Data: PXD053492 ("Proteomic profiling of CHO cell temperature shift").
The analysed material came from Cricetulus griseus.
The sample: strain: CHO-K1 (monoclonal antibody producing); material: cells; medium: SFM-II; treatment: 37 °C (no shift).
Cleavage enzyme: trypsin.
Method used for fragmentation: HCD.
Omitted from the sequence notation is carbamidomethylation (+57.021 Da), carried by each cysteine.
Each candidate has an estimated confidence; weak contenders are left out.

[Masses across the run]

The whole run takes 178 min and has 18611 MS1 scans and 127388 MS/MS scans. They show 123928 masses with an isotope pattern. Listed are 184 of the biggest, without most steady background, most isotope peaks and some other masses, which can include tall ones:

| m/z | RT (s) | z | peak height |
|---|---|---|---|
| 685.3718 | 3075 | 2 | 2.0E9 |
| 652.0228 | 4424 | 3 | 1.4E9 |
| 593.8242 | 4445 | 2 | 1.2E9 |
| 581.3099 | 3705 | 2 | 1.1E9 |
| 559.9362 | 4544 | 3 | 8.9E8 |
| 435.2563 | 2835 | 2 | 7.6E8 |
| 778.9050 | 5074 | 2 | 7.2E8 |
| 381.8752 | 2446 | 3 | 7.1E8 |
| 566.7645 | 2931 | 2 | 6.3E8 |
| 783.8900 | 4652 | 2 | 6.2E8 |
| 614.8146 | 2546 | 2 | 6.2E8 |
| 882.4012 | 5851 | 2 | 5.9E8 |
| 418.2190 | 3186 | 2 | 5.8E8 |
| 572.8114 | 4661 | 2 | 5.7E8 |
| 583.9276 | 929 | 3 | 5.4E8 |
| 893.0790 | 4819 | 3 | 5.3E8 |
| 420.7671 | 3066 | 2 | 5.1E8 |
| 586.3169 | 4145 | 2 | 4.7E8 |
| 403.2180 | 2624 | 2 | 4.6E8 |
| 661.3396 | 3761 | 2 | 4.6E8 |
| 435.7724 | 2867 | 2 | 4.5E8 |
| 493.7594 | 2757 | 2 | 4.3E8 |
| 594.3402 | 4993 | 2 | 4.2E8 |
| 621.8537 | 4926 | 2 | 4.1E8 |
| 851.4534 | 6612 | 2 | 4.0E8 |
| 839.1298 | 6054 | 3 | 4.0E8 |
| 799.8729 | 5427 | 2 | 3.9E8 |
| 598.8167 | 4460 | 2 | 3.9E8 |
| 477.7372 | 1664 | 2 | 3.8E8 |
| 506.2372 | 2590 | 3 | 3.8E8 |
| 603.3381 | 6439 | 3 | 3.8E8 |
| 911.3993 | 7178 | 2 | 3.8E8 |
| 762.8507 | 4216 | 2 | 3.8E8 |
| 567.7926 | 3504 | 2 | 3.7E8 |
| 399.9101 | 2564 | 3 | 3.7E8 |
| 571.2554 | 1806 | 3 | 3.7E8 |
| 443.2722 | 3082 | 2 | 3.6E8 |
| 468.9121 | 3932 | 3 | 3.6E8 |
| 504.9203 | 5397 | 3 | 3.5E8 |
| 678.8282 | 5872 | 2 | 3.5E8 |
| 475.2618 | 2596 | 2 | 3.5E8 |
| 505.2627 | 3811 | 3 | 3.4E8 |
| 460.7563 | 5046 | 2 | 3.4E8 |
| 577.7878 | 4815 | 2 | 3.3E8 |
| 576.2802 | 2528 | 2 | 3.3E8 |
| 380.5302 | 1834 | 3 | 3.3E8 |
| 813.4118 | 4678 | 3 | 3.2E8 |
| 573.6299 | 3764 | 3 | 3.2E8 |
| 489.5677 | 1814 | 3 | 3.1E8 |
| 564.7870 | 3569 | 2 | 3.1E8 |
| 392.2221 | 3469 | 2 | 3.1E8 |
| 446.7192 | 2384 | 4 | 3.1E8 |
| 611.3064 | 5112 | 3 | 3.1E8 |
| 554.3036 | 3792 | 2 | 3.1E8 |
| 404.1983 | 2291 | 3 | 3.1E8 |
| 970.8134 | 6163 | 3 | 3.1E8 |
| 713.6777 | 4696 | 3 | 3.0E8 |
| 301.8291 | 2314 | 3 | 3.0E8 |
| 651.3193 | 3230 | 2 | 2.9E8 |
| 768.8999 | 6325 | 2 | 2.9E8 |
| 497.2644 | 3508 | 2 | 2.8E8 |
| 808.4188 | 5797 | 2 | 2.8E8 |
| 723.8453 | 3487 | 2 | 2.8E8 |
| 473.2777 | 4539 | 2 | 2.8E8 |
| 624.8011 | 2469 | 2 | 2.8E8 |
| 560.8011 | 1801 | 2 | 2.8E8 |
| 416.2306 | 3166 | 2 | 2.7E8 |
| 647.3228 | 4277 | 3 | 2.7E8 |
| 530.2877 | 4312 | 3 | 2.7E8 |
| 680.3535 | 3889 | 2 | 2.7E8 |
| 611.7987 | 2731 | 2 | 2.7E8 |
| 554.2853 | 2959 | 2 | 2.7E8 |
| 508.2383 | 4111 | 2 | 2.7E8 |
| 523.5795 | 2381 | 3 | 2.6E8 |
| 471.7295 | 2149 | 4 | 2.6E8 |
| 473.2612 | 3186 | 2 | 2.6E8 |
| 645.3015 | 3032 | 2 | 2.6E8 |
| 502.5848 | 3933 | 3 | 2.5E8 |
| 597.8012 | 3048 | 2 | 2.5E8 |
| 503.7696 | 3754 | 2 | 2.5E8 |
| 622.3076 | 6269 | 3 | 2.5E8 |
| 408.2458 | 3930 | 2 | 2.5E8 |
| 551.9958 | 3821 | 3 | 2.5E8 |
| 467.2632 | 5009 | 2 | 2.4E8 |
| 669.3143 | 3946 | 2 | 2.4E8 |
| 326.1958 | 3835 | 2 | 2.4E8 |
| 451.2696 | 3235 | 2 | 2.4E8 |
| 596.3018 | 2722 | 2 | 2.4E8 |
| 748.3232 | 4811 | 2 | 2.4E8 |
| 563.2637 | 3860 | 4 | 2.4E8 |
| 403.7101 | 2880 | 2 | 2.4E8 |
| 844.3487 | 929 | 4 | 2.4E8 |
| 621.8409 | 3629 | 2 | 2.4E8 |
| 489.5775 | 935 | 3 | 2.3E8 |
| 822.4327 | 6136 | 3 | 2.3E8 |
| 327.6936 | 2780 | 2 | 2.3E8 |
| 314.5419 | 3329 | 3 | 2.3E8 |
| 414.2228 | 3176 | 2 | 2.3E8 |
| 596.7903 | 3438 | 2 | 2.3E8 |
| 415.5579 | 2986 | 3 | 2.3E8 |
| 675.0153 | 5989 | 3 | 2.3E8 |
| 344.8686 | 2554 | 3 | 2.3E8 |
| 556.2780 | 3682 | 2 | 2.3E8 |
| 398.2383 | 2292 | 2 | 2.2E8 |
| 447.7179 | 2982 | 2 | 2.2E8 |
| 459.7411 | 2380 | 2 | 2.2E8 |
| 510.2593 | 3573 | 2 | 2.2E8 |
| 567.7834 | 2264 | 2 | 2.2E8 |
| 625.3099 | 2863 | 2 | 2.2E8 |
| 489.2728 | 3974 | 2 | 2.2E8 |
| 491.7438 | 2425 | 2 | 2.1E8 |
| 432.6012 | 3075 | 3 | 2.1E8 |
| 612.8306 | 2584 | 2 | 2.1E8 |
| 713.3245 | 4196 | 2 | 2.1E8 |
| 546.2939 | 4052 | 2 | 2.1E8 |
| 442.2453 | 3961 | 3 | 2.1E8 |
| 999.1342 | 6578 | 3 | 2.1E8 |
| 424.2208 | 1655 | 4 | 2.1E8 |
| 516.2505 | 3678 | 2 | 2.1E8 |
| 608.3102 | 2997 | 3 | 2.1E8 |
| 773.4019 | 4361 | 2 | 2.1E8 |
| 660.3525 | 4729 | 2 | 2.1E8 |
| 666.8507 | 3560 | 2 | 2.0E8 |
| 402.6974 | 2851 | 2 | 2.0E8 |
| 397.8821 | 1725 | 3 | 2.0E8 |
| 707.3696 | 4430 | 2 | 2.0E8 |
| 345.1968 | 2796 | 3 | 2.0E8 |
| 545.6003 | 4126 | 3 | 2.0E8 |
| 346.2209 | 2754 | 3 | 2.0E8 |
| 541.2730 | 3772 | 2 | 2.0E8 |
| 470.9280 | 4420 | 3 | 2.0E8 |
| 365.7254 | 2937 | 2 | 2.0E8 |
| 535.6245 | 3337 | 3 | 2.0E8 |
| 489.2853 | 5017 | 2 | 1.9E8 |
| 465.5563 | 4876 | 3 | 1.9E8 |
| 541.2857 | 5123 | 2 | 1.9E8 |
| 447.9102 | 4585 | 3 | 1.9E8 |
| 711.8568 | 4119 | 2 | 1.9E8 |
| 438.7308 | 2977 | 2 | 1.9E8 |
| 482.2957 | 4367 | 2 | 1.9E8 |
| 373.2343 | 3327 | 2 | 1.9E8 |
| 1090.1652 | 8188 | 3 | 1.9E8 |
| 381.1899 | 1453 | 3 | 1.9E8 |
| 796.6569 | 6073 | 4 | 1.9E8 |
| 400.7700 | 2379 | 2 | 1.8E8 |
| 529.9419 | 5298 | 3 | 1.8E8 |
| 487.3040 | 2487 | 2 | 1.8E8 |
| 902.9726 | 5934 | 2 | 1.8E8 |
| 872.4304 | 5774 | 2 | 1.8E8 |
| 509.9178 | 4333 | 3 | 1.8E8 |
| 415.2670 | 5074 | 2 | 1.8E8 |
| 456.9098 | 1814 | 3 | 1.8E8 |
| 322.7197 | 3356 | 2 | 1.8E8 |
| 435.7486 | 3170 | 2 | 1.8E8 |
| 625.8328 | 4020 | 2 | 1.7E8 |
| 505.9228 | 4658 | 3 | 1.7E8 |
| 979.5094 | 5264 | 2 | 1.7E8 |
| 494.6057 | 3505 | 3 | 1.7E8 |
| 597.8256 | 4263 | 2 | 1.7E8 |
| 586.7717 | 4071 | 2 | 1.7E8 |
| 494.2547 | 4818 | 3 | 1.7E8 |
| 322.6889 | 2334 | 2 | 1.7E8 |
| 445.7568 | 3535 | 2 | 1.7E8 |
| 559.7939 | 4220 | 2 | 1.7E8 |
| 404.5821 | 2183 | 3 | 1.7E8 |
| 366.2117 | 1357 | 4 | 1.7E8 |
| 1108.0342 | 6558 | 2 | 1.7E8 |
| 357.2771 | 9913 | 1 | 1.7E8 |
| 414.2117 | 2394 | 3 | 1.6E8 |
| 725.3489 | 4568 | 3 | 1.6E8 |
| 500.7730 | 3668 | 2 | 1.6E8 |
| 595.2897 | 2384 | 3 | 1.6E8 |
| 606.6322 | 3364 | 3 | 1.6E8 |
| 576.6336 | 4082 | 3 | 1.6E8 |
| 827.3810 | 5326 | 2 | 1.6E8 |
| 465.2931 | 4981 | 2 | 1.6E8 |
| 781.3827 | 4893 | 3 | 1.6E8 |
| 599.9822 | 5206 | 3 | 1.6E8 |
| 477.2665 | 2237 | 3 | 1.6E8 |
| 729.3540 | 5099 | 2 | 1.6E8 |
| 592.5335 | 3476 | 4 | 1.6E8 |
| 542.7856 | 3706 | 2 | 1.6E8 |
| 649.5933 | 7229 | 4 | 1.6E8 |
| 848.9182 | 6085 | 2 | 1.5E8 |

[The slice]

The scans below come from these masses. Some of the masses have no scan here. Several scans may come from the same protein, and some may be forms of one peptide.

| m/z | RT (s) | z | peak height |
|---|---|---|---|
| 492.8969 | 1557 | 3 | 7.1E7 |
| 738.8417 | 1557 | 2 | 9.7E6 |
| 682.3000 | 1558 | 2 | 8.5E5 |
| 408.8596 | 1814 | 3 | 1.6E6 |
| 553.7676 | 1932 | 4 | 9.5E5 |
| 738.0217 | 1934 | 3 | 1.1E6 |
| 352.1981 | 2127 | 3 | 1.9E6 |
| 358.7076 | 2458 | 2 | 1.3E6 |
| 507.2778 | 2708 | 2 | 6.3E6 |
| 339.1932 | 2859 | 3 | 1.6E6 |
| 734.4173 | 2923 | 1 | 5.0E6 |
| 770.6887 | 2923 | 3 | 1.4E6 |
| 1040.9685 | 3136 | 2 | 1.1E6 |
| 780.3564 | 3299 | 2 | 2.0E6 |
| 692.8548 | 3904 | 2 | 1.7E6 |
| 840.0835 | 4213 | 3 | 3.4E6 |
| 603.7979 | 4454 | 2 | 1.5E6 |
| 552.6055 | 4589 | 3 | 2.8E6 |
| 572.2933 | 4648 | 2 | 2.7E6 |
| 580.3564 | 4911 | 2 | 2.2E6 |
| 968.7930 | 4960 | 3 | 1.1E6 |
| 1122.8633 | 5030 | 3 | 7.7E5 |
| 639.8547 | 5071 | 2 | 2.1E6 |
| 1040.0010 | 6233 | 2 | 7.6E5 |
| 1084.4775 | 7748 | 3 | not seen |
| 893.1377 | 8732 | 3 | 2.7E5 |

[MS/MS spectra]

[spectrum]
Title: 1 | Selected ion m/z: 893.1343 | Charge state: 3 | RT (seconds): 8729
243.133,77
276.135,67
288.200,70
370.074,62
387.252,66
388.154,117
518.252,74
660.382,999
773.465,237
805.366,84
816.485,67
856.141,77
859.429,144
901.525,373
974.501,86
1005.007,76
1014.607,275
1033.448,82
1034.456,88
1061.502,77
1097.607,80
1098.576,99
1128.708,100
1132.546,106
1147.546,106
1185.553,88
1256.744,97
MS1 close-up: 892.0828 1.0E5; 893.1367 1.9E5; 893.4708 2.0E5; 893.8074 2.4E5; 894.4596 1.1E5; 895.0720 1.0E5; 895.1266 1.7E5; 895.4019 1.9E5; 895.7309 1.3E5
Best hit: QFELPMLTEGFQEILQIPFQLR, 0.90
Annotated peaks:
- 660.382: y5
- 901.525: y7
- 1014.607: y8
- 773.465: y6
- 859.429: b7
- 388.154: b3-NH3
- 1256.744: y10
- 243.133: internal EL
- 518.252: b4
- 288.200: y2
- 276.135: b2

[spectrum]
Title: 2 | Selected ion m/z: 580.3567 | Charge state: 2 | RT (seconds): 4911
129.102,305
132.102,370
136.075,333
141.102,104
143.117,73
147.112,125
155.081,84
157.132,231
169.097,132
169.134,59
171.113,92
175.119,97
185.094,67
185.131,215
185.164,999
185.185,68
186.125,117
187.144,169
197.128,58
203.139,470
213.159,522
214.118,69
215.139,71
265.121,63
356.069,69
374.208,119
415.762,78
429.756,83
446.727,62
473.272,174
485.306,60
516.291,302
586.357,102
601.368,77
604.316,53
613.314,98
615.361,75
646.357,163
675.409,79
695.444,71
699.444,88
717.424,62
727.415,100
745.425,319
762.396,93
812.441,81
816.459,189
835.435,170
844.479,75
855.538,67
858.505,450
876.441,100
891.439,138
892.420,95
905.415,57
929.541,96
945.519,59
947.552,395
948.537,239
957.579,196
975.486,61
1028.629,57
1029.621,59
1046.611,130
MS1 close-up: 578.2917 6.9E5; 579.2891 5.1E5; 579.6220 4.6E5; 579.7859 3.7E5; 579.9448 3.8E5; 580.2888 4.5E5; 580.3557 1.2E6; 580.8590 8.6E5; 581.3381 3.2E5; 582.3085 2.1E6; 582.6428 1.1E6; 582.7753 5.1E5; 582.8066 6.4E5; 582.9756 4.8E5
Best hit: IVGSKPLYVAL, 0.99
Annotated peaks:
- 185.164: a2
- 213.159: b2
- 203.139: y2
- 858.505: b8
- 947.552: y9
- 132.102: y1
- 136.075: Imm-Y
- 957.579: b9
- 473.272: internal PLYV
- 1046.611: y10
- 374.208: internal PLY
- 929.541: y9-H2O
- 171.113: internal VA
- 429.756: b8^2
- 675.409: y6
- 143.117: internal VA-CO
- 695.444: b7
- 485.306: b5
- 1028.629: b10

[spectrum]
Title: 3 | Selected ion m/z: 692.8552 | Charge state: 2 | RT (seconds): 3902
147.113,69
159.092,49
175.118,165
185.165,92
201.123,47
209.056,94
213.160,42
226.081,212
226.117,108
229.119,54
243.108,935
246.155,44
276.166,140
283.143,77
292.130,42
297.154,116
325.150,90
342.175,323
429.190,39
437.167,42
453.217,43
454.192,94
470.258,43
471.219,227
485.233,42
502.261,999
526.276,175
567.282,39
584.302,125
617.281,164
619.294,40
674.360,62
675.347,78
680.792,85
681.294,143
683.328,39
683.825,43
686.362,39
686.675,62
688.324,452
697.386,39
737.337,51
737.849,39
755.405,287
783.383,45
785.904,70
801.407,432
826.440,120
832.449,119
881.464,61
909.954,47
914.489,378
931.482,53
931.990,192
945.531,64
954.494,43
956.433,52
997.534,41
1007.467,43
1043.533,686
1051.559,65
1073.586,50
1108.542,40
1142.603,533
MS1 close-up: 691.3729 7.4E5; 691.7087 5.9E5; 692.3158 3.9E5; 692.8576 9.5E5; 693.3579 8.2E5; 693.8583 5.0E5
Best hit: NQVELIADPETR, 0.99
Annotated peaks:
- 502.261: y4
- 243.108: b2
- 1043.533: y9
- 1142.603: y10
- 688.324: y6
- 801.407: y7
- 914.489: y8
- 342.175: b3
- 471.219: b4
- 226.081: b2-NH3
- 175.118: y1
- 617.281: y5
- 276.166: y2
- 584.302: b5
- 454.192: b4-NH3
- 325.150: b3-NH3
- 229.119: internal VE
- 201.123: internal VE-CO
- 470.258: internal QVEL
- 485.233: y4-NH3
- 697.386: b6

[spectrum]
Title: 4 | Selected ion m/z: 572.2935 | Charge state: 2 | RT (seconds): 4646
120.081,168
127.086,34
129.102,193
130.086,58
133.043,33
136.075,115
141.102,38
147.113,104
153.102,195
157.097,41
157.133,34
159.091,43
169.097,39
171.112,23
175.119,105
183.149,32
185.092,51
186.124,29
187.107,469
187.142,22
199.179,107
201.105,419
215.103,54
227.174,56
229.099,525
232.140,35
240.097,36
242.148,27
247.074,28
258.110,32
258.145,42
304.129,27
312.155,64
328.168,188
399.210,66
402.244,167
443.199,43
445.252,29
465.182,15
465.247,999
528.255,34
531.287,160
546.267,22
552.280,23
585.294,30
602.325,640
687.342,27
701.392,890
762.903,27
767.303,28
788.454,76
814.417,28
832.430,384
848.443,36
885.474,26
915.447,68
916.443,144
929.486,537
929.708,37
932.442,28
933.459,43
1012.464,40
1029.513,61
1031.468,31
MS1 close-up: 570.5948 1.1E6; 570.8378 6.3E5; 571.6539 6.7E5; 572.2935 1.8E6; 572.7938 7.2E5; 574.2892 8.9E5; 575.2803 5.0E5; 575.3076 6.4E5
Best hit: DVPMVAEGLGR, 0.99
Annotated peaks:
- 465.247: y9^2
- 701.392: y7
- 602.325: y6
- 929.486: y9
- 229.099: internal PM
- 187.107: a2
- 201.105: internal PM-CO
- 832.430: y8
- 328.168: internal VPM
- 402.244: y4
- 531.287: y5
- 175.119: y1
- 312.155: b3
- 215.103: b2
- 443.199: b4
- 240.097: internal AEG-H2O
- 232.140: y2
- 258.110: internal AEG
- 585.294: y6-NH3
- 814.417: y8-H2O
- 171.112: internal VA

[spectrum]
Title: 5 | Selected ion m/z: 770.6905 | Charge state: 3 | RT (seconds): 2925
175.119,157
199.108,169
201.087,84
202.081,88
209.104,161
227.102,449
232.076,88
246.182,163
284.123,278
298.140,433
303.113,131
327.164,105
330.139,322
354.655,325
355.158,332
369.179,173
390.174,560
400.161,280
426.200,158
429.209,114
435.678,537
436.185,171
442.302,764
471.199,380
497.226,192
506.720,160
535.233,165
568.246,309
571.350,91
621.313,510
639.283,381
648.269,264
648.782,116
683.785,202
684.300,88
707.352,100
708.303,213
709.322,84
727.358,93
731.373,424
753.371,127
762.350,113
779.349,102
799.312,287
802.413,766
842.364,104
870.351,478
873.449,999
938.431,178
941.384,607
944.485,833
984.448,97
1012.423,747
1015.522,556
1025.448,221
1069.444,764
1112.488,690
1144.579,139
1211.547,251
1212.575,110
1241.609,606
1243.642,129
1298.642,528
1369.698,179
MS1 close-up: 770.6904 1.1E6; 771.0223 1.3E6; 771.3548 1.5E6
Best hit: AHSSGGAACAAAGPEAAAACEPVVK, 0.99
Annotated peaks:
- 873.449: y8
- 944.485: y9
- 802.413: y7
- 442.302: y4
- 1069.444: b13
- 1012.423: b12
- 941.384: b11
- 1241.609: y12
- 1015.522: y10
- 435.678: b10^2
- 1298.642: y13
- 621.313: y12^2
- 870.351: b10
- 227.102: internal PE
- 298.140: internal PEA
- 731.373: y6
- 639.283: b8
- 471.199: b11^2
- 355.158: internal AGPE
- 568.246: b7
- 799.312: b9
- 400.161: b9^2
- 284.123: internal GPE
- 648.269: b15^2
- 683.785: b16^2
- 1369.698: y14
- 369.179: internal PEAA
- 199.108: internal PE-CO
- 535.233: b13^2
- 246.182: y2
- 209.104: b2
- 506.720: b12^2
- 1144.579: y11
- 303.113: internal AAC
- 571.350: y5
- 202.081: internal SGG
- 232.076: internal AC
- 201.087: internal EA

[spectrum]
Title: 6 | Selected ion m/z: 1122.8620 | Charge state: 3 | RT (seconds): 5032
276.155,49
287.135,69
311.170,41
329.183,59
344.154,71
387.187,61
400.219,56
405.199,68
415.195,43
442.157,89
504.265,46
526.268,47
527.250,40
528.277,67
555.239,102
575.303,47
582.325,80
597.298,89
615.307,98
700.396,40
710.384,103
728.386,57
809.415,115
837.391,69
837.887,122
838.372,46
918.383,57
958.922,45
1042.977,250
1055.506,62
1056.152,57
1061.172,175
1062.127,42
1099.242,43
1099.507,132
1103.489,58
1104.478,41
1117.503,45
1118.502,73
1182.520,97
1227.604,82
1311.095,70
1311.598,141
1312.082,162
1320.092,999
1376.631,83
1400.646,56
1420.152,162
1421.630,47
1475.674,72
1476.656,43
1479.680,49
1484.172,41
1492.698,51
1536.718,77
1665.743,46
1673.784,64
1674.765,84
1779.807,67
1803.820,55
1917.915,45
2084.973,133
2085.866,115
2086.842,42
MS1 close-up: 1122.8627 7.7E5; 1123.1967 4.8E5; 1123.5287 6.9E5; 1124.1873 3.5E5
Best hit: LASGAQSIPNDDIPAHNEGPSLEEDSFAVEEK, 0.90
Annotated peaks:
- 1320.092: y24^2
- 1042.977: y19^2
- 1420.152: y26^2
- 1311.598: y24-NH3^2
- 2084.973: y19
- 1099.507: y20^2
- 809.415: y7
- 710.384: b8-H2O
- 555.239: internal PNDDI
- 615.307: b7
- 1182.520: y10
- 597.298: b7-H2O
- 442.157: internal PNDD
- 1376.631: y25^2
- 1536.718: y14
- 1475.674: y27-NH3^2
- 344.154: internal SGAQ
- 1311.095: y24-H2O^2
- 287.135: internal AQS
- 405.199: y3
- 1779.807: y16
- 528.277: b6
- 387.187: y3-H2O
- 329.183: b4
- 728.386: b8
- 400.219: b5
- 1479.680: y13
- 276.155: y2
- 575.303: y5
- 1665.743: y15
- 504.265: y4
- 958.922: y17^2
- 311.170: b4-H2O
- 1484.172: y27^2
- 700.396: a8
- 527.250: y9^2

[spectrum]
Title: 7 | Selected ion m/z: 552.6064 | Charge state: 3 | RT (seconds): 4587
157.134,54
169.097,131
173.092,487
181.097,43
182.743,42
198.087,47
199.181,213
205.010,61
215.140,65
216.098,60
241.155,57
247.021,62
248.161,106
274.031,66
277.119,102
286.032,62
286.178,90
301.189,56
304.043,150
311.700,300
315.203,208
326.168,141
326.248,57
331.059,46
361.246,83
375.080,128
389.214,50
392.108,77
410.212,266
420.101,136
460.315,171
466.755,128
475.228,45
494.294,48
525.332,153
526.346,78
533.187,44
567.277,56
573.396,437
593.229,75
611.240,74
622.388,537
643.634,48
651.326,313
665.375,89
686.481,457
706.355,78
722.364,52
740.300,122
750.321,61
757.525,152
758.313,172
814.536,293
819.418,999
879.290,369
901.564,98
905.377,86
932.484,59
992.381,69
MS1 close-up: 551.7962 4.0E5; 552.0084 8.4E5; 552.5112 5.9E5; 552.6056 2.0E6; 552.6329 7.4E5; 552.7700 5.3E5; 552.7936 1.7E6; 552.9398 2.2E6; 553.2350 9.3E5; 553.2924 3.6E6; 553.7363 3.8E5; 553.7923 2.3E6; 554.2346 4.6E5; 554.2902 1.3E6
Best hit: EHQDTFFEPPLPAK, 0.99
Annotated peaks:
- 622.388: y6
- 311.700: y6^2
- 315.203: y3
- 758.313: b6
- 525.332: y5
- 740.300: b6-H2O
- 905.377: b7
- 593.229: b5-H2O
- 611.240: b5
- 198.087: b3^2

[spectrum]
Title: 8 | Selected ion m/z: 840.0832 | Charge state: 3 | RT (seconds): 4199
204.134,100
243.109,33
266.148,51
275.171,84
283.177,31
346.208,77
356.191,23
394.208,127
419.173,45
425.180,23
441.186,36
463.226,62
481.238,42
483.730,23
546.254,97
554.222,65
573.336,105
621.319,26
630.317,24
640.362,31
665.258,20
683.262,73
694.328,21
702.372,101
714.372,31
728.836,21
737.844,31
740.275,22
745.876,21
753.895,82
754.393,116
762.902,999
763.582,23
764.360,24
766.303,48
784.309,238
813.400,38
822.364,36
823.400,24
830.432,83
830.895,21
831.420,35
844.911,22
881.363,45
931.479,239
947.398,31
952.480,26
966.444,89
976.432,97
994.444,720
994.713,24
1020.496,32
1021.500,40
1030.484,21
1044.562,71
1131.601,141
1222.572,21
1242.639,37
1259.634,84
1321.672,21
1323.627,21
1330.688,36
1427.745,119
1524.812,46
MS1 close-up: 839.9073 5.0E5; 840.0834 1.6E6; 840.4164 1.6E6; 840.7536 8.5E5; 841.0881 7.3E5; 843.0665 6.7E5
Best hit: TEGHEETPLPPAQSLTQEGGLAAGK, 0.75
Annotated peaks:
- 762.902: y16^2
- 994.444: b9
- 931.479: y10
- 784.309: b7
- 1131.601: y12
- 394.208: internal PPAQ
- 1427.745: y15
- 754.393: y16-NH3^2
- 573.336: y7
- 702.372: y8
- 204.134: y2
- 976.432: b9-H2O
- 546.254: b10^2
- 275.171: y3
- 830.432: y9
- 753.895: y16-H2O^2
- 346.208: y4
- 683.262: b6
- 1044.562: y11
- 554.222: b5
- 266.148: internal PPA
- 766.303: b7-H2O
- 1524.812: y16
- 881.363: b8
- 481.238: internal PPAQS
- 813.400: y9-NH3
- 1242.639: y13-NH3
- 1330.688: y14
- 441.186: b8^2
- 737.844: b14^2
- 714.372: y15^2
- 621.319: y13-H2O^2
- 425.180: b4
- 844.911: b16^2
- 1030.484: b20^2
- 728.836: b14-H2O^2
- 694.328: b13^2
- 665.258: b6-H2O

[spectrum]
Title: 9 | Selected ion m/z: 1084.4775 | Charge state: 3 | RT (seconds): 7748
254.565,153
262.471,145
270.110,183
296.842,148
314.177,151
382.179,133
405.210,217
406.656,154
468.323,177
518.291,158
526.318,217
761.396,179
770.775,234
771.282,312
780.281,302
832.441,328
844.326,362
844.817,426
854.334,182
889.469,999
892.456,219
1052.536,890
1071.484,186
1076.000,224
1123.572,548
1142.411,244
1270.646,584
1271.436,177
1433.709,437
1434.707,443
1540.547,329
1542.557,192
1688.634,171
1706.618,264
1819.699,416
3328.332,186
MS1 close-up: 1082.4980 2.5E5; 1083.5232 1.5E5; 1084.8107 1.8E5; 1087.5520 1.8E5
Best hit: (+42.01)-ASSGCEDHAGQEGETFLYFAYGSNLLTER, 0.90
Annotated peaks:
- 889.469: y8
- 1052.536: y9
- 1270.646: y11
- 1123.572: y10
- 1434.707: y12+i
- 1433.709: y12
- 844.817: b16-NH3^2
- 844.326: b16-H2O^2
- 1540.547: b15-H2O
- 832.441: y7
- 771.282: b15-NH3^2
- 1142.411: b11
- 770.775: b15-H2O^2
- 405.210: y3
- 270.110: b3-H2O
- 1271.436: b12
- 1688.634: b16-NH3
- 518.291: y4

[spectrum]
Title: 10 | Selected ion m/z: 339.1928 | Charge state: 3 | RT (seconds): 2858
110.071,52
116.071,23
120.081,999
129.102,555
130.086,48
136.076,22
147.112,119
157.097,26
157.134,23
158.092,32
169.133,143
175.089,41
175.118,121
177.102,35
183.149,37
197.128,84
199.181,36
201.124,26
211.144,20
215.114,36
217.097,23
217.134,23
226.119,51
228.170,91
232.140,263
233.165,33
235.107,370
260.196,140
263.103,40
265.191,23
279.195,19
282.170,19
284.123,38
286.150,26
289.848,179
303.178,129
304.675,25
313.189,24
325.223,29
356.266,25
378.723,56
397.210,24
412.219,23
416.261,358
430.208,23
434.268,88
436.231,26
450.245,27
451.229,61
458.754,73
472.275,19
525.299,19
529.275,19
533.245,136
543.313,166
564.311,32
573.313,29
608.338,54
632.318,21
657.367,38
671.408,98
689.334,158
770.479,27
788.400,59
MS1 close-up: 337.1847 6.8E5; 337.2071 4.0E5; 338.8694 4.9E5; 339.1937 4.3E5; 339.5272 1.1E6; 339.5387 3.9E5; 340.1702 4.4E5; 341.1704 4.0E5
Best hit: unknown

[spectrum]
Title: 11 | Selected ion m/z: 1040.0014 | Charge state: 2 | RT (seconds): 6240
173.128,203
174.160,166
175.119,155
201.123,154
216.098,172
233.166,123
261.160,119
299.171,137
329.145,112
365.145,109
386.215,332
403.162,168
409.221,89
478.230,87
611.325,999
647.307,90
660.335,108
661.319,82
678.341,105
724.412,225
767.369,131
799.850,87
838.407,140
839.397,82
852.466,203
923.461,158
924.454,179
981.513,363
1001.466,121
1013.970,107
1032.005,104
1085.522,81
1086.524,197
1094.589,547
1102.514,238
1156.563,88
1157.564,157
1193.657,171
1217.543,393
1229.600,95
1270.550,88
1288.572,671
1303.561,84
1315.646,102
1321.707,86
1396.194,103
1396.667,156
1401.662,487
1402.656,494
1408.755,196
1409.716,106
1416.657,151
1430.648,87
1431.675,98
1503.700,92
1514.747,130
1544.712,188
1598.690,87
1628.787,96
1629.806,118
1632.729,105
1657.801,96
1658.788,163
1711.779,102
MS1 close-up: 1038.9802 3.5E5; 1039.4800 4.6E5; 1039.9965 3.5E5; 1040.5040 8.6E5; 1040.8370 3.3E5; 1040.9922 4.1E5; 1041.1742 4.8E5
Best hit: TVSYNLLADTYAQTEFSR, 0.99
Annotated peaks:
- 1288.572: y11
- 1402.656: y12+i
- 1401.662: y12
- 1217.543: y10
- 1102.514: y9
- 173.128: a2
- 175.119: y1
- 201.123: b2
- 838.407: y7
- 767.369: y6
- 1514.747: y13
- 1001.466: y8
- 365.145: internal SYN
- 660.335: b6-H2O
- 678.341: b6
- 1628.787: y14
- 409.221: y3
- 478.230: internal SYNL
- 661.319: b6-NH3

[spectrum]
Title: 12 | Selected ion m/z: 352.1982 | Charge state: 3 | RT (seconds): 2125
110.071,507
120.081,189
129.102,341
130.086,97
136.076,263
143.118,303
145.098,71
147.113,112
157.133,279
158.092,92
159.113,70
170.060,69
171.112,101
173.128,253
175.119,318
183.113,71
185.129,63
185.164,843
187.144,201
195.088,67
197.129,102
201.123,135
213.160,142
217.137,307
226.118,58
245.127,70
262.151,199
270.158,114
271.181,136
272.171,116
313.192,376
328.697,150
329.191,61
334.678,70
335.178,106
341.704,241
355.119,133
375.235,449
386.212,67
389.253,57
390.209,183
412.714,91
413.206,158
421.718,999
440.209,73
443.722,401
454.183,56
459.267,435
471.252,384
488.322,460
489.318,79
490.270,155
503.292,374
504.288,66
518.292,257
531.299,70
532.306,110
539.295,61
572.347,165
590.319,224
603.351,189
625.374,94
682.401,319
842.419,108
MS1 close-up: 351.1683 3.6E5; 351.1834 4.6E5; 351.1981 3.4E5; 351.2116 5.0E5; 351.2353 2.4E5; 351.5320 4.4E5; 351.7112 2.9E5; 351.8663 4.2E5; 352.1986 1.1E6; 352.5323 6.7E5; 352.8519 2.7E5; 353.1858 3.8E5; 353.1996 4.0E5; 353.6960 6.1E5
Best hit: LVCGHIISR, 0.99
Annotated peaks:
- 421.718: y7^2
- 185.164: a2
- 110.071: Imm-H
- 488.322: y4
- 375.235: y3
- 471.252: y8^2
- 313.192: y5^2
- 682.401: y6
- 175.119: y1
- 173.128: internal IS-CO
- 341.704: y6^2
- 262.151: y2
- 413.206: y7-NH3^2
- 213.160: b2
- 201.123: internal IS
- 355.119: internal CGH
- 625.374: y5
- 158.092: y1-NH3
- 412.714: y7-H2O^2
- 183.113: internal IS-H2O
- 245.127: y2-NH3
- 195.088: internal GH
- 454.183: internal VCGH

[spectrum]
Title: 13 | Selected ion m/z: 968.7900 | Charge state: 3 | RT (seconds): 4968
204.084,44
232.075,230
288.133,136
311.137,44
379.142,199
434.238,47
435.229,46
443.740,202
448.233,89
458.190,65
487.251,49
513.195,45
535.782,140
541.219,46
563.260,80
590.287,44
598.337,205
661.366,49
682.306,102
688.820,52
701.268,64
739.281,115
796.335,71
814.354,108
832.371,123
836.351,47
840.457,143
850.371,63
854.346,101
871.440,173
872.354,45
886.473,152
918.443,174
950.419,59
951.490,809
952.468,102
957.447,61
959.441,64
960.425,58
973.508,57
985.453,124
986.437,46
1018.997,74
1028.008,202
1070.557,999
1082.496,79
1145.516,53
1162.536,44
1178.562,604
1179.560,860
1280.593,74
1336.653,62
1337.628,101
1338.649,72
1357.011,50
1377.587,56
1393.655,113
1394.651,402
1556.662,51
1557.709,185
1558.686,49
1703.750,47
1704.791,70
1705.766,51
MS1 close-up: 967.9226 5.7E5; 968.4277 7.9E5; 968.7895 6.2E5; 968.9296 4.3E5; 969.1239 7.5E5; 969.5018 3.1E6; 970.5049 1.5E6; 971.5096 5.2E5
Best hit: STSDSASTLPDTPGTSDTLPSPQTNTLGR, 0.90
Annotated peaks:
- 1070.557: y10
- 1178.562: y23^2
- 1028.008: y20^2
- 443.740: y8^2
- 871.440: y17^2
- 886.473: y8
- 535.782: y10^2
- 832.371: b9-H2O
- 1018.997: y20-H2O^2
- 458.190: internal PGTSD
- 850.371: b9
- 973.508: y9
- 1145.516: b12-H2O
- 661.366: y6
- 487.251: y9^2
- 1703.750: b18-H2O
- 435.229: y8-NH3^2

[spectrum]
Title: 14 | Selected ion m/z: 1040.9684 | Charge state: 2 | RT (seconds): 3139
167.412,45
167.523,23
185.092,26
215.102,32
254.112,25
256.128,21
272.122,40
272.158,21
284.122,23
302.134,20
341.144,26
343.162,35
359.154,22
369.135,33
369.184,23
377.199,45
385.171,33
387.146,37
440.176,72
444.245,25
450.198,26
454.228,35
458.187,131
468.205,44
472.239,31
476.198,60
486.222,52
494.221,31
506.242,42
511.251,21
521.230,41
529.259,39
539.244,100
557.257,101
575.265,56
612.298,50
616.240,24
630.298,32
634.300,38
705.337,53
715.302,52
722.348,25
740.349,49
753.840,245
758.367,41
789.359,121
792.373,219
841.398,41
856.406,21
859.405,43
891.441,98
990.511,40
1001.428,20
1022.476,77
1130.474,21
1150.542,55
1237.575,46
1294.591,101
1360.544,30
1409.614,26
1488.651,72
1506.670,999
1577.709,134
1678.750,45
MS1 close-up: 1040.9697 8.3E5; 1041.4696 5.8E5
Best hit: VDSTTAPDGSCVVSAQETEK, 0.99
Annotated peaks:
- 1506.670: y14
- 753.840: y14^2
- 792.373: y7
- 1577.709: y15
- 789.359: y15^2
- 557.257: b6-H2O
- 1294.591: y12
- 891.441: y8
- 1488.651: y14-H2O
- 575.265: b6
- 1150.542: y10
- 705.337: y6
- 486.222: b5-H2O
- 1237.575: y11
- 377.199: y3
- 1678.750: y16
- 506.242: y4
- 990.511: y9
- 634.300: y5
- 385.171: b4-H2O
- 215.102: b2
- 1409.614: y13
- 341.144: internal APDG
- 616.240: internal PDGSCV
- 284.122: b3-H2O
- 359.154: internal QET
- 302.134: b3

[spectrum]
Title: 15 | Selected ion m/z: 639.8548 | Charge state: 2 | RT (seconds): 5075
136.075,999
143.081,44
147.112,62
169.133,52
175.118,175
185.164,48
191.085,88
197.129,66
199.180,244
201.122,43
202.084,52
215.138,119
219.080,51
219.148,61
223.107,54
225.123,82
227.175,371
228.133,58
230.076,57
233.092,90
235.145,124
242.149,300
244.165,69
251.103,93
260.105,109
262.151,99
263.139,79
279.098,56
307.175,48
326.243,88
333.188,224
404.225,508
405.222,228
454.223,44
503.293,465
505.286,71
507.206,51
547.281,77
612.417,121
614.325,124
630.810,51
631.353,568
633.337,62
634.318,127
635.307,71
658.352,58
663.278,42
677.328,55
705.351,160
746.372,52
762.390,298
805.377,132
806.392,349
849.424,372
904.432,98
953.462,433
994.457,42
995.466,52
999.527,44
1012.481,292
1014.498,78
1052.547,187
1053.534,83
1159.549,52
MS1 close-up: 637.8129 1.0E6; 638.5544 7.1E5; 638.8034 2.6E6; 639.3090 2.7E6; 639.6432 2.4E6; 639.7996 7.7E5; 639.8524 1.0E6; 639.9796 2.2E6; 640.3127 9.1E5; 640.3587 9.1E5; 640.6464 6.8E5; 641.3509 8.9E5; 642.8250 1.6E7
Best hit: LLVFTASGVESR, 0.99
Annotated peaks:
- 953.462: y9
- 227.175: b2
- 806.392: y8
- 199.180: a2
- 1052.547: y10
- 175.118: y1
- 705.351: y7
- 634.318: y6
- 262.151: y2
- 326.243: b3
- 547.281: y5
Probably co-isolated: LQYVEDGVYSMQVASAR (3+), giving b2 242.149, y3 333.188, y4 404.225, y5 503.293, y6 631.353, y7 762.390, y8 849.424, b8 904.432, y9 1012.481

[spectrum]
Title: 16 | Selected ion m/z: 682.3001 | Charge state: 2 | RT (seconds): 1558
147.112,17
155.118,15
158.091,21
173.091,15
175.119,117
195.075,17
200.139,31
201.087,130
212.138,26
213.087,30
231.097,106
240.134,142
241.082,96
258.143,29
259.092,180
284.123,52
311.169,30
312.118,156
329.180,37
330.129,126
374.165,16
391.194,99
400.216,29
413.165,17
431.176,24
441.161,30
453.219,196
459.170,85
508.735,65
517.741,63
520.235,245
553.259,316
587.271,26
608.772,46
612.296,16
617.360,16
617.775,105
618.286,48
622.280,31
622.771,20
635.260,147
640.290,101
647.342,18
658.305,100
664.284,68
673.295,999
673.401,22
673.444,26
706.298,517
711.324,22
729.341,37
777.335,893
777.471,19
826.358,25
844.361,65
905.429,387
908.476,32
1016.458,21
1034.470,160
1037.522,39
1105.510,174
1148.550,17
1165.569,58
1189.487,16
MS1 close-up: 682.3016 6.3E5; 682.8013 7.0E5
Best hit: EEAEKAADESER, 0.99
Annotated peaks:
- 673.295: p-H2O^2
- 777.335: y7
- 706.298: y6
- 905.429: y8
- 553.259: y10^2
- 520.235: y4
- 453.219: y8^2
- 259.092: b2
- 1105.510: y10
- 1034.470: y9
- 312.118: b3-H2O
- 635.260: y5
- 240.134: internal EK-H2O
- 201.087: internal EA
- 330.129: b3
- 175.119: y1
- 231.097: a2
- 617.775: y11^2
- 640.290: b6-H2O
- 658.305: b6
- 391.194: y3
- 241.082: b2-H2O
- 459.170: b4
- 508.735: y9-H2O^2
- 844.361: b8
- 517.741: y9^2
- 608.772: y11-H2O^2
- 329.180: internal AEK
- 729.341: b7
- 200.139: internal KA
- 311.169: internal AEK-H2O
- 441.161: b4-H2O
- 258.143: internal EK
- 400.216: internal AEKA
- 587.271: b5
- 826.358: b8-H2O
- 431.176: a4
- 711.324: b7-H2O
- 1016.458: y9-H2O
- 158.091: y1-NH3
- 1189.487: b11
- 374.165: y3-NH3
- 173.091: internal EA-CO

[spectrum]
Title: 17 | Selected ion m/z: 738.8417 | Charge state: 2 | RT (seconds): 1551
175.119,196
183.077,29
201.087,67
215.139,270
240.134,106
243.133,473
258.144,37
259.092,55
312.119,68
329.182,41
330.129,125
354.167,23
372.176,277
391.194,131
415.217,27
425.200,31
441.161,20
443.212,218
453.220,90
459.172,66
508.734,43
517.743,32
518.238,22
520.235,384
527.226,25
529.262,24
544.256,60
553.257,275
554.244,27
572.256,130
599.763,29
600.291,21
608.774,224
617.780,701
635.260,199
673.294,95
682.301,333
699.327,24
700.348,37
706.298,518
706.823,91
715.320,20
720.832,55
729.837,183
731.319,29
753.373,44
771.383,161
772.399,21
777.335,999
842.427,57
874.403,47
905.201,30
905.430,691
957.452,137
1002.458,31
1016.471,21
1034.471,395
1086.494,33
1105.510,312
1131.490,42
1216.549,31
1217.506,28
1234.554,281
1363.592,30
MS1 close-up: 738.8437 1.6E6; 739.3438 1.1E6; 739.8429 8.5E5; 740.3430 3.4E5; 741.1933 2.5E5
Relative to scan 16, this peptide measures about 113.08 Da heavier. The two peak together, so the shorter may have broken off the longer in the ion source. The peaks in common include scan 16's y7, y8, y8^2, y9, y9^2, y10, y10^2 and y11^2. Moved by the same mass: scan 16's b2 to 372.176 (b3 here), b3 to 443.212 (b4 here), b4 to 572.256 (b5 here), b5 to 700.348 (b6 here), b6 to 771.383 (b7 here).
Best hit: LEEAEKAADESER, 0.99
Annotated peaks:
- 777.335: y7
- 617.780: y11^2
- 905.430: y8
- 706.298: y6
- 243.133: b2
- 1034.471: y9
- 520.235: y4
- 682.301: y12^2
- 1105.510: y10
- 1234.554: y11
- 372.176: b3
- 553.257: y10^2
- 215.139: a2
- 608.774: y11-H2O^2
- 443.212: b4
- 635.260: y5
- 175.119: y1
- 729.837: p-H2O^2
- 771.383: b7
- 957.452: b9
- 391.194: y3
- 572.256: b5
- 330.129: internal EEA
- 240.134: internal EK-H2O
- 673.294: y12-H2O^2
- 453.220: y8^2
- 312.119: internal EEA-H2O
- 201.087: internal EA
- 459.172: internal EEAE
- 544.256: y10-H2O^2
- 842.427: b8
- 259.092: internal EE
- 753.373: b7-H2O
- 508.734: y9-H2O^2
- 329.182: internal AEK
- 700.348: b6
- 258.144: internal EK
- 1086.494: b10
- 517.743: y9^2
- 1216.549: y11-H2O
- 425.200: b4-H2O
- 1363.592: y12
- 183.077: internal EA-H2O
- 415.217: a4
- 554.244: b5-H2O
- 354.167: b3-H2O
- 1016.471: y9-H2O

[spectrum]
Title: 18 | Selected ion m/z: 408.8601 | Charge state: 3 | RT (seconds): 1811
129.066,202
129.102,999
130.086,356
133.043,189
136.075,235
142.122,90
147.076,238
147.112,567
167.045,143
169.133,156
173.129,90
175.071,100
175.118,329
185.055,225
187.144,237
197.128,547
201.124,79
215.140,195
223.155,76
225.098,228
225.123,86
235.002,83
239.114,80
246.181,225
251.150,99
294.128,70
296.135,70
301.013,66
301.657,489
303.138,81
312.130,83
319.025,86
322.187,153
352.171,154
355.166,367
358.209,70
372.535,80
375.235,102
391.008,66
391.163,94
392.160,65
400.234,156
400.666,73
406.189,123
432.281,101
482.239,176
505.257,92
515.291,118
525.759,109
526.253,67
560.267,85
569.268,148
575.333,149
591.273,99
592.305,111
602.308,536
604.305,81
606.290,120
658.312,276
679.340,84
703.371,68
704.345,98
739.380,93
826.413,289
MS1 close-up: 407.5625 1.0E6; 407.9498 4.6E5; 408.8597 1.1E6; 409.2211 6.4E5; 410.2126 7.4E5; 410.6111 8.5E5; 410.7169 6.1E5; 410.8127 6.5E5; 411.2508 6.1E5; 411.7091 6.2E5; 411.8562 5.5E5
Best hit: SSSHSFCSVVK, 0.99
Annotated peaks:
- 129.102: y1-H2O
- 147.112: y1
- 130.086: y1-NH3
- 826.413: y7
- 147.076: a2
- 246.181: y2
- 133.043: Imm-C(cam)
- 482.239: y8^2
- 569.268: y10^2
- 525.759: y9^2
- 432.281: y4
- 175.071: b2
- 739.380: y6
- 173.129: y3^2
- 560.267: y10-H2O^2
- 312.130: internal SSH

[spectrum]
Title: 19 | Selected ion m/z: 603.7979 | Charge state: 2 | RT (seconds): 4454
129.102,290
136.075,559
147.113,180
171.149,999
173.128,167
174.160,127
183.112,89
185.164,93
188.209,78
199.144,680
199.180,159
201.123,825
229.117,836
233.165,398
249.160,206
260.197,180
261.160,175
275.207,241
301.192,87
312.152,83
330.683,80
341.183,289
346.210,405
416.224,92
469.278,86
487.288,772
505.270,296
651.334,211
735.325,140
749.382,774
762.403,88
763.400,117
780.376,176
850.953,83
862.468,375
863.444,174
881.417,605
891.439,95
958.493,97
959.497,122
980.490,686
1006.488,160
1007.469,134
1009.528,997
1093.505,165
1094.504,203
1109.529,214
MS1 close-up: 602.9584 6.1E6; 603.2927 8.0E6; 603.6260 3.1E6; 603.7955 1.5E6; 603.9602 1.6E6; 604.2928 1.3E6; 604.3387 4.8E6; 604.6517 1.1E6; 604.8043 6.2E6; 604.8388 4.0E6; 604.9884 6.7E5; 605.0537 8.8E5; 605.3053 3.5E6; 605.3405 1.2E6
Best hit: ISDEMEEIIK, 0.90
Annotated peaks:
- 201.123: b2
- 129.102: y1-H2O
- 1094.504: y9+i
- 147.113: y1
- 260.197: y2
- 173.128: a2
- 1093.505: y9
- 183.112: b2-H2O
- 762.403: y6
Probably co-isolated: VVFIFDPDKK (2+), giving b2 199.144, y2 275.207, b3 346.210, y4 487.288, y6 749.382, y7 862.468, y8 1009.528

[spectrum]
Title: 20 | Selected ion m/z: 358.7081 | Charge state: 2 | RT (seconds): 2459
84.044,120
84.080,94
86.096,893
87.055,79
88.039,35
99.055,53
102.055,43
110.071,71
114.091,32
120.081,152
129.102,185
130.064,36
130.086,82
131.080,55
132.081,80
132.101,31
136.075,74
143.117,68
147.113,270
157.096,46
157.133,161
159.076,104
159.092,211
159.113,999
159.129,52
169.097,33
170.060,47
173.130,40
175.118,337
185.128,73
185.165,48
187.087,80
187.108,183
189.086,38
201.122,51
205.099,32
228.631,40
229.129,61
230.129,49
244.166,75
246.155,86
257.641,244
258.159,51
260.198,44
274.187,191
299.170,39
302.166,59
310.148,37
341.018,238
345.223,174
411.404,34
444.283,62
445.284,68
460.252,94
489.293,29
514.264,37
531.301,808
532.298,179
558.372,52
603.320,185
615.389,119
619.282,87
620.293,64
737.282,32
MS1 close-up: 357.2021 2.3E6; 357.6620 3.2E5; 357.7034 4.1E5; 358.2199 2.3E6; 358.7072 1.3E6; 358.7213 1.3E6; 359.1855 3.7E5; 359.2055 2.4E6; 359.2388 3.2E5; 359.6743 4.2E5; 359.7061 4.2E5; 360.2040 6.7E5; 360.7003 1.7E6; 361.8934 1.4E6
Best hit: unknown

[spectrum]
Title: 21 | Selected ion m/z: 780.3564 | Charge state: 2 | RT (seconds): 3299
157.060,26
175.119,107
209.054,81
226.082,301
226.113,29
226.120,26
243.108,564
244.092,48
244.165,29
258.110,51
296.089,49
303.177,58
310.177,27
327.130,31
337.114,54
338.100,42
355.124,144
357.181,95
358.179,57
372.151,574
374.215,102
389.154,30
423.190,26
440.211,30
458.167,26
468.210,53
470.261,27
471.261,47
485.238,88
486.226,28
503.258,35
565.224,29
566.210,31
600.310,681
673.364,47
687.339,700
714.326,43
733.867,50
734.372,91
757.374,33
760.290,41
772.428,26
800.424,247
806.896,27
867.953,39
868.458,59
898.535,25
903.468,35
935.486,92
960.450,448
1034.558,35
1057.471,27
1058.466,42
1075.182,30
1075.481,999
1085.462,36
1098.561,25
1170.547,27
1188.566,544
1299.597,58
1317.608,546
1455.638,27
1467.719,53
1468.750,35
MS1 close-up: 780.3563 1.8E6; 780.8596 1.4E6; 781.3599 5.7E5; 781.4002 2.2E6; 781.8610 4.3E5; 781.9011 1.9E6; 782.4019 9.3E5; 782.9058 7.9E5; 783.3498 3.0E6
Best hit: NQEIDCLSPEAQR, 0.99
Annotated peaks:
- 1075.481: y9
- 687.339: y6
- 600.310: y5
- 372.151: b3
- 243.108: b2
- 1317.608: y11
- 1188.566: y10
- 960.450: y8
- 226.082: b2-NH3
- 800.424: y7
- 355.124: b3-NH3
- 175.119: y1
- 374.215: y3
- 485.238: b4
- 303.177: y2
- 1299.597: y11-H2O
- 468.210: b4-NH3
- 258.110: internal QE
- 714.326: y12-H2O^2
- 1058.466: y9-NH3
- 760.290: b6
- 503.258: y4
- 486.226: y4-NH3
- 1057.471: b9
- 1170.547: y10-H2O

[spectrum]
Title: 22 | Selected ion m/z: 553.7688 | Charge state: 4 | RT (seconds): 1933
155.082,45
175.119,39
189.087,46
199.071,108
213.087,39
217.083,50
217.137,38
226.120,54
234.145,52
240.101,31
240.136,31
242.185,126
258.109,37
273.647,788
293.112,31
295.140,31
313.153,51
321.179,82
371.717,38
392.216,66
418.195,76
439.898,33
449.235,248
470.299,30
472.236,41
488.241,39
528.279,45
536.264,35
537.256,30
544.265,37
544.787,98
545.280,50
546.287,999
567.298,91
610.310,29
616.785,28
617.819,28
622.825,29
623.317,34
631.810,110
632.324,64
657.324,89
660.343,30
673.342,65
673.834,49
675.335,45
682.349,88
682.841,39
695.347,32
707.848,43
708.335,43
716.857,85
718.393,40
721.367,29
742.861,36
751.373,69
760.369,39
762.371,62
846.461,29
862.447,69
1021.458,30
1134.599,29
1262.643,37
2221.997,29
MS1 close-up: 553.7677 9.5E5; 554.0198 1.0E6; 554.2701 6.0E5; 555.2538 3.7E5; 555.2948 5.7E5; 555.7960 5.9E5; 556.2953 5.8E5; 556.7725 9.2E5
Best hit: LKVEKEENYETSSEPGASSK, 0.99
Annotated peaks:
- 546.287: y6
- 273.647: y6^2
- 449.235: y5
- 242.185: b2
- 631.810: b10^2
- 199.071: internal SE-H2O
- 567.298: b9^2
- 657.324: y7-H2O
- 682.349: b11^2
- 716.857: b12-H2O^2
- 321.179: y3
- 392.216: y4
- 673.342: b11-H2O^2
- 762.371: y8
- 226.120: internal PGA
- 234.145: y2
- 313.153: internal PGAS
- 217.083: internal SE
- 673.834: b11-NH3^2
- 189.087: internal TS
- 675.335: y7
- 155.082: internal PG
- 528.279: y6-H2O
- 760.369: b13-H2O^2
- 1262.643: b10
- 293.112: internal YE
- 470.299: b4

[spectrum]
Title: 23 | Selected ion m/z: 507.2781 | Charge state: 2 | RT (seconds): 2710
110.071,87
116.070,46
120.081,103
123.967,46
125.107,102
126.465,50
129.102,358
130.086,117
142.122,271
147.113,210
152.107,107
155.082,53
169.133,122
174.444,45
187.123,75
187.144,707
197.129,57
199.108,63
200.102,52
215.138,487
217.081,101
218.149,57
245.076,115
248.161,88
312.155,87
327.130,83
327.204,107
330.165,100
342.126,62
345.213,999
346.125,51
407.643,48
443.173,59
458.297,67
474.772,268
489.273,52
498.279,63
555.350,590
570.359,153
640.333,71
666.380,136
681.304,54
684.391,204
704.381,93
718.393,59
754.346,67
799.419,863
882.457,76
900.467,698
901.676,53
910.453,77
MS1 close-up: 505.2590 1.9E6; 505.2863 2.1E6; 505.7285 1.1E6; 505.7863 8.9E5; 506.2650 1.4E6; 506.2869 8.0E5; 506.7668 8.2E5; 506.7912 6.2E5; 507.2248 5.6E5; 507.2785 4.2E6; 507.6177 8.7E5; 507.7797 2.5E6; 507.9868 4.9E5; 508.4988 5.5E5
Best hit: LTDEPLPTK, 0.99
Annotated peaks:
- 345.213: y3
- 799.419: y7
- 187.144: a2
- 900.467: y8
- 555.350: y5
- 215.138: b2
- 129.102: y1-H2O
- 147.113: y1
- 684.391: y6
- 666.380: y6-H2O
- 130.086: y1-NH3
- 245.076: internal DE
- 327.204: y3-H2O
- 217.081: internal TD
- 330.165: b3
- 248.161: y2
- 312.155: b3-H2O
- 882.457: y8-H2O
- 458.297: y4
- 199.108: internal PT
- 443.173: internal TDEP
- 197.129: b2-H2O
- 346.125: internal TDE

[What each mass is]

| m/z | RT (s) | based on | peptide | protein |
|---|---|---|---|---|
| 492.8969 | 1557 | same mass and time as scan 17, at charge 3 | LEEAEKAADESER | Talin-1 (G3HN02) |
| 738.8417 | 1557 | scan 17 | LEEAEKAADESER | Talin-1 (G3HN02) |
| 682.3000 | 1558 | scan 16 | EEAEKAADESER | Talin-1 (G3HN02) |
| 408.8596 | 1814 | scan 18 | SSSHSFCSVVK | Swi5-dependent recombination DNA repair protein 1 homolog (A0A8C2M753) |
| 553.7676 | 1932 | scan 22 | LKVEKEENYETSSEPGASSK | Swi5-dependent recombination DNA repair protein 1 homolog (A0A8C2M753) |
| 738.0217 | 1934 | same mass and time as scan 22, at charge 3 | LKVEKEENYETSSEPGASSK | Swi5-dependent recombination DNA repair protein 1 homolog (A0A8C2M753) |
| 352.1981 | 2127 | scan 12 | LVCGHIISR | Rmnd5a |
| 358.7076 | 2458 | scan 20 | unknown | - |
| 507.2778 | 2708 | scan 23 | LTDEPLPTK | Rab32 |
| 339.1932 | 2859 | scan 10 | unknown | - |
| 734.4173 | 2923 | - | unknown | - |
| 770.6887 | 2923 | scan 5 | AHSSGGAACAAAGPEAAAACEPVVK | Pde12 |
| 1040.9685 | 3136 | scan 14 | VDSTTAPDGSCVVSAQETEK | Adat2 |
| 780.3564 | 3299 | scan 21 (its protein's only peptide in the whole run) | NQEIDCLSPEAQR | Lrrfip1 (rests on one peptide) |
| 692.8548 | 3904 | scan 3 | NQVELIADPETR | Pnkp |
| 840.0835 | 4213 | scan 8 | TEGHEETPLPPAQSLTQEGGLAAGK (uncertain) | - |
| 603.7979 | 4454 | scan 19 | ISDEMEEIIK | Ggct |
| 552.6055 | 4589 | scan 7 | EHQDTFFEPPLPAK | Paox |
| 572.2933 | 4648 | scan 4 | DVPMVAEGLGR | Atp6ap1 |
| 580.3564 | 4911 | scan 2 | IVGSKPLYVAL | Pabpc4 |
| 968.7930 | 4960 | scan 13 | STSDSASTLPDTPGTSDTLPSPQTNTLGR | Swi5-dependent recombination DNA repair protein 1 homolog (A0A8C2M753) |
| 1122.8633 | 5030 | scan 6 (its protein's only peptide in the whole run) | LASGAQSIPNDDIPAHNEGPSLEEDSFAVEEK | Coprs (rests on one peptide) |
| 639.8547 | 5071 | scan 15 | LLVFTASGVESR | Pnkp |
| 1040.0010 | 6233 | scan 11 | TVSYNLLADTYAQTEFSR | Pde12 |
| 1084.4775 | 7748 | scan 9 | (+42.01)-ASSGCEDHAGQEGETFLYFAYGSNLLTER | Ggct |
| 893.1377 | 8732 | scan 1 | QFELPMLTEGFQEILQIPFQLR | Pnkp |

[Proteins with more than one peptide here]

- Scans 1, 3 and 15: 3 peptides of Bifunctional polynucleotide phosphatase/kinase (Pnkp, G3I715). These scans cover residues 49-60, 153-164 and 484-505 of its 522 residues.
- Scans 5 and 11: 2 peptides of 2',5'-phosphodiesterase 12 (Pde12, A0A8C2MTM5). These scans cover residues 99-123 and 296-313 of its 608 residues.
- Scans 9 and 19: 2 peptides of Gamma-glutamylcyclotransferase (Ggct, G3HJM5). These scans cover residues 2-30 and 172-181 of its 190 residues.
- Scans 13, 18 and 22: 3 peptides of Swi5-dependent recombination DNA repair protein 1 homolog (LOC100755061, A0A8C2M753). These scans cover residues 152-180, 196-206 and 208-227 of its 375 residues.
- Scans 16 and 17: 2 peptides of Talin-1 (I79_012132, G3HN02). These scans cover residues 1663-1675 of its 1849 residues.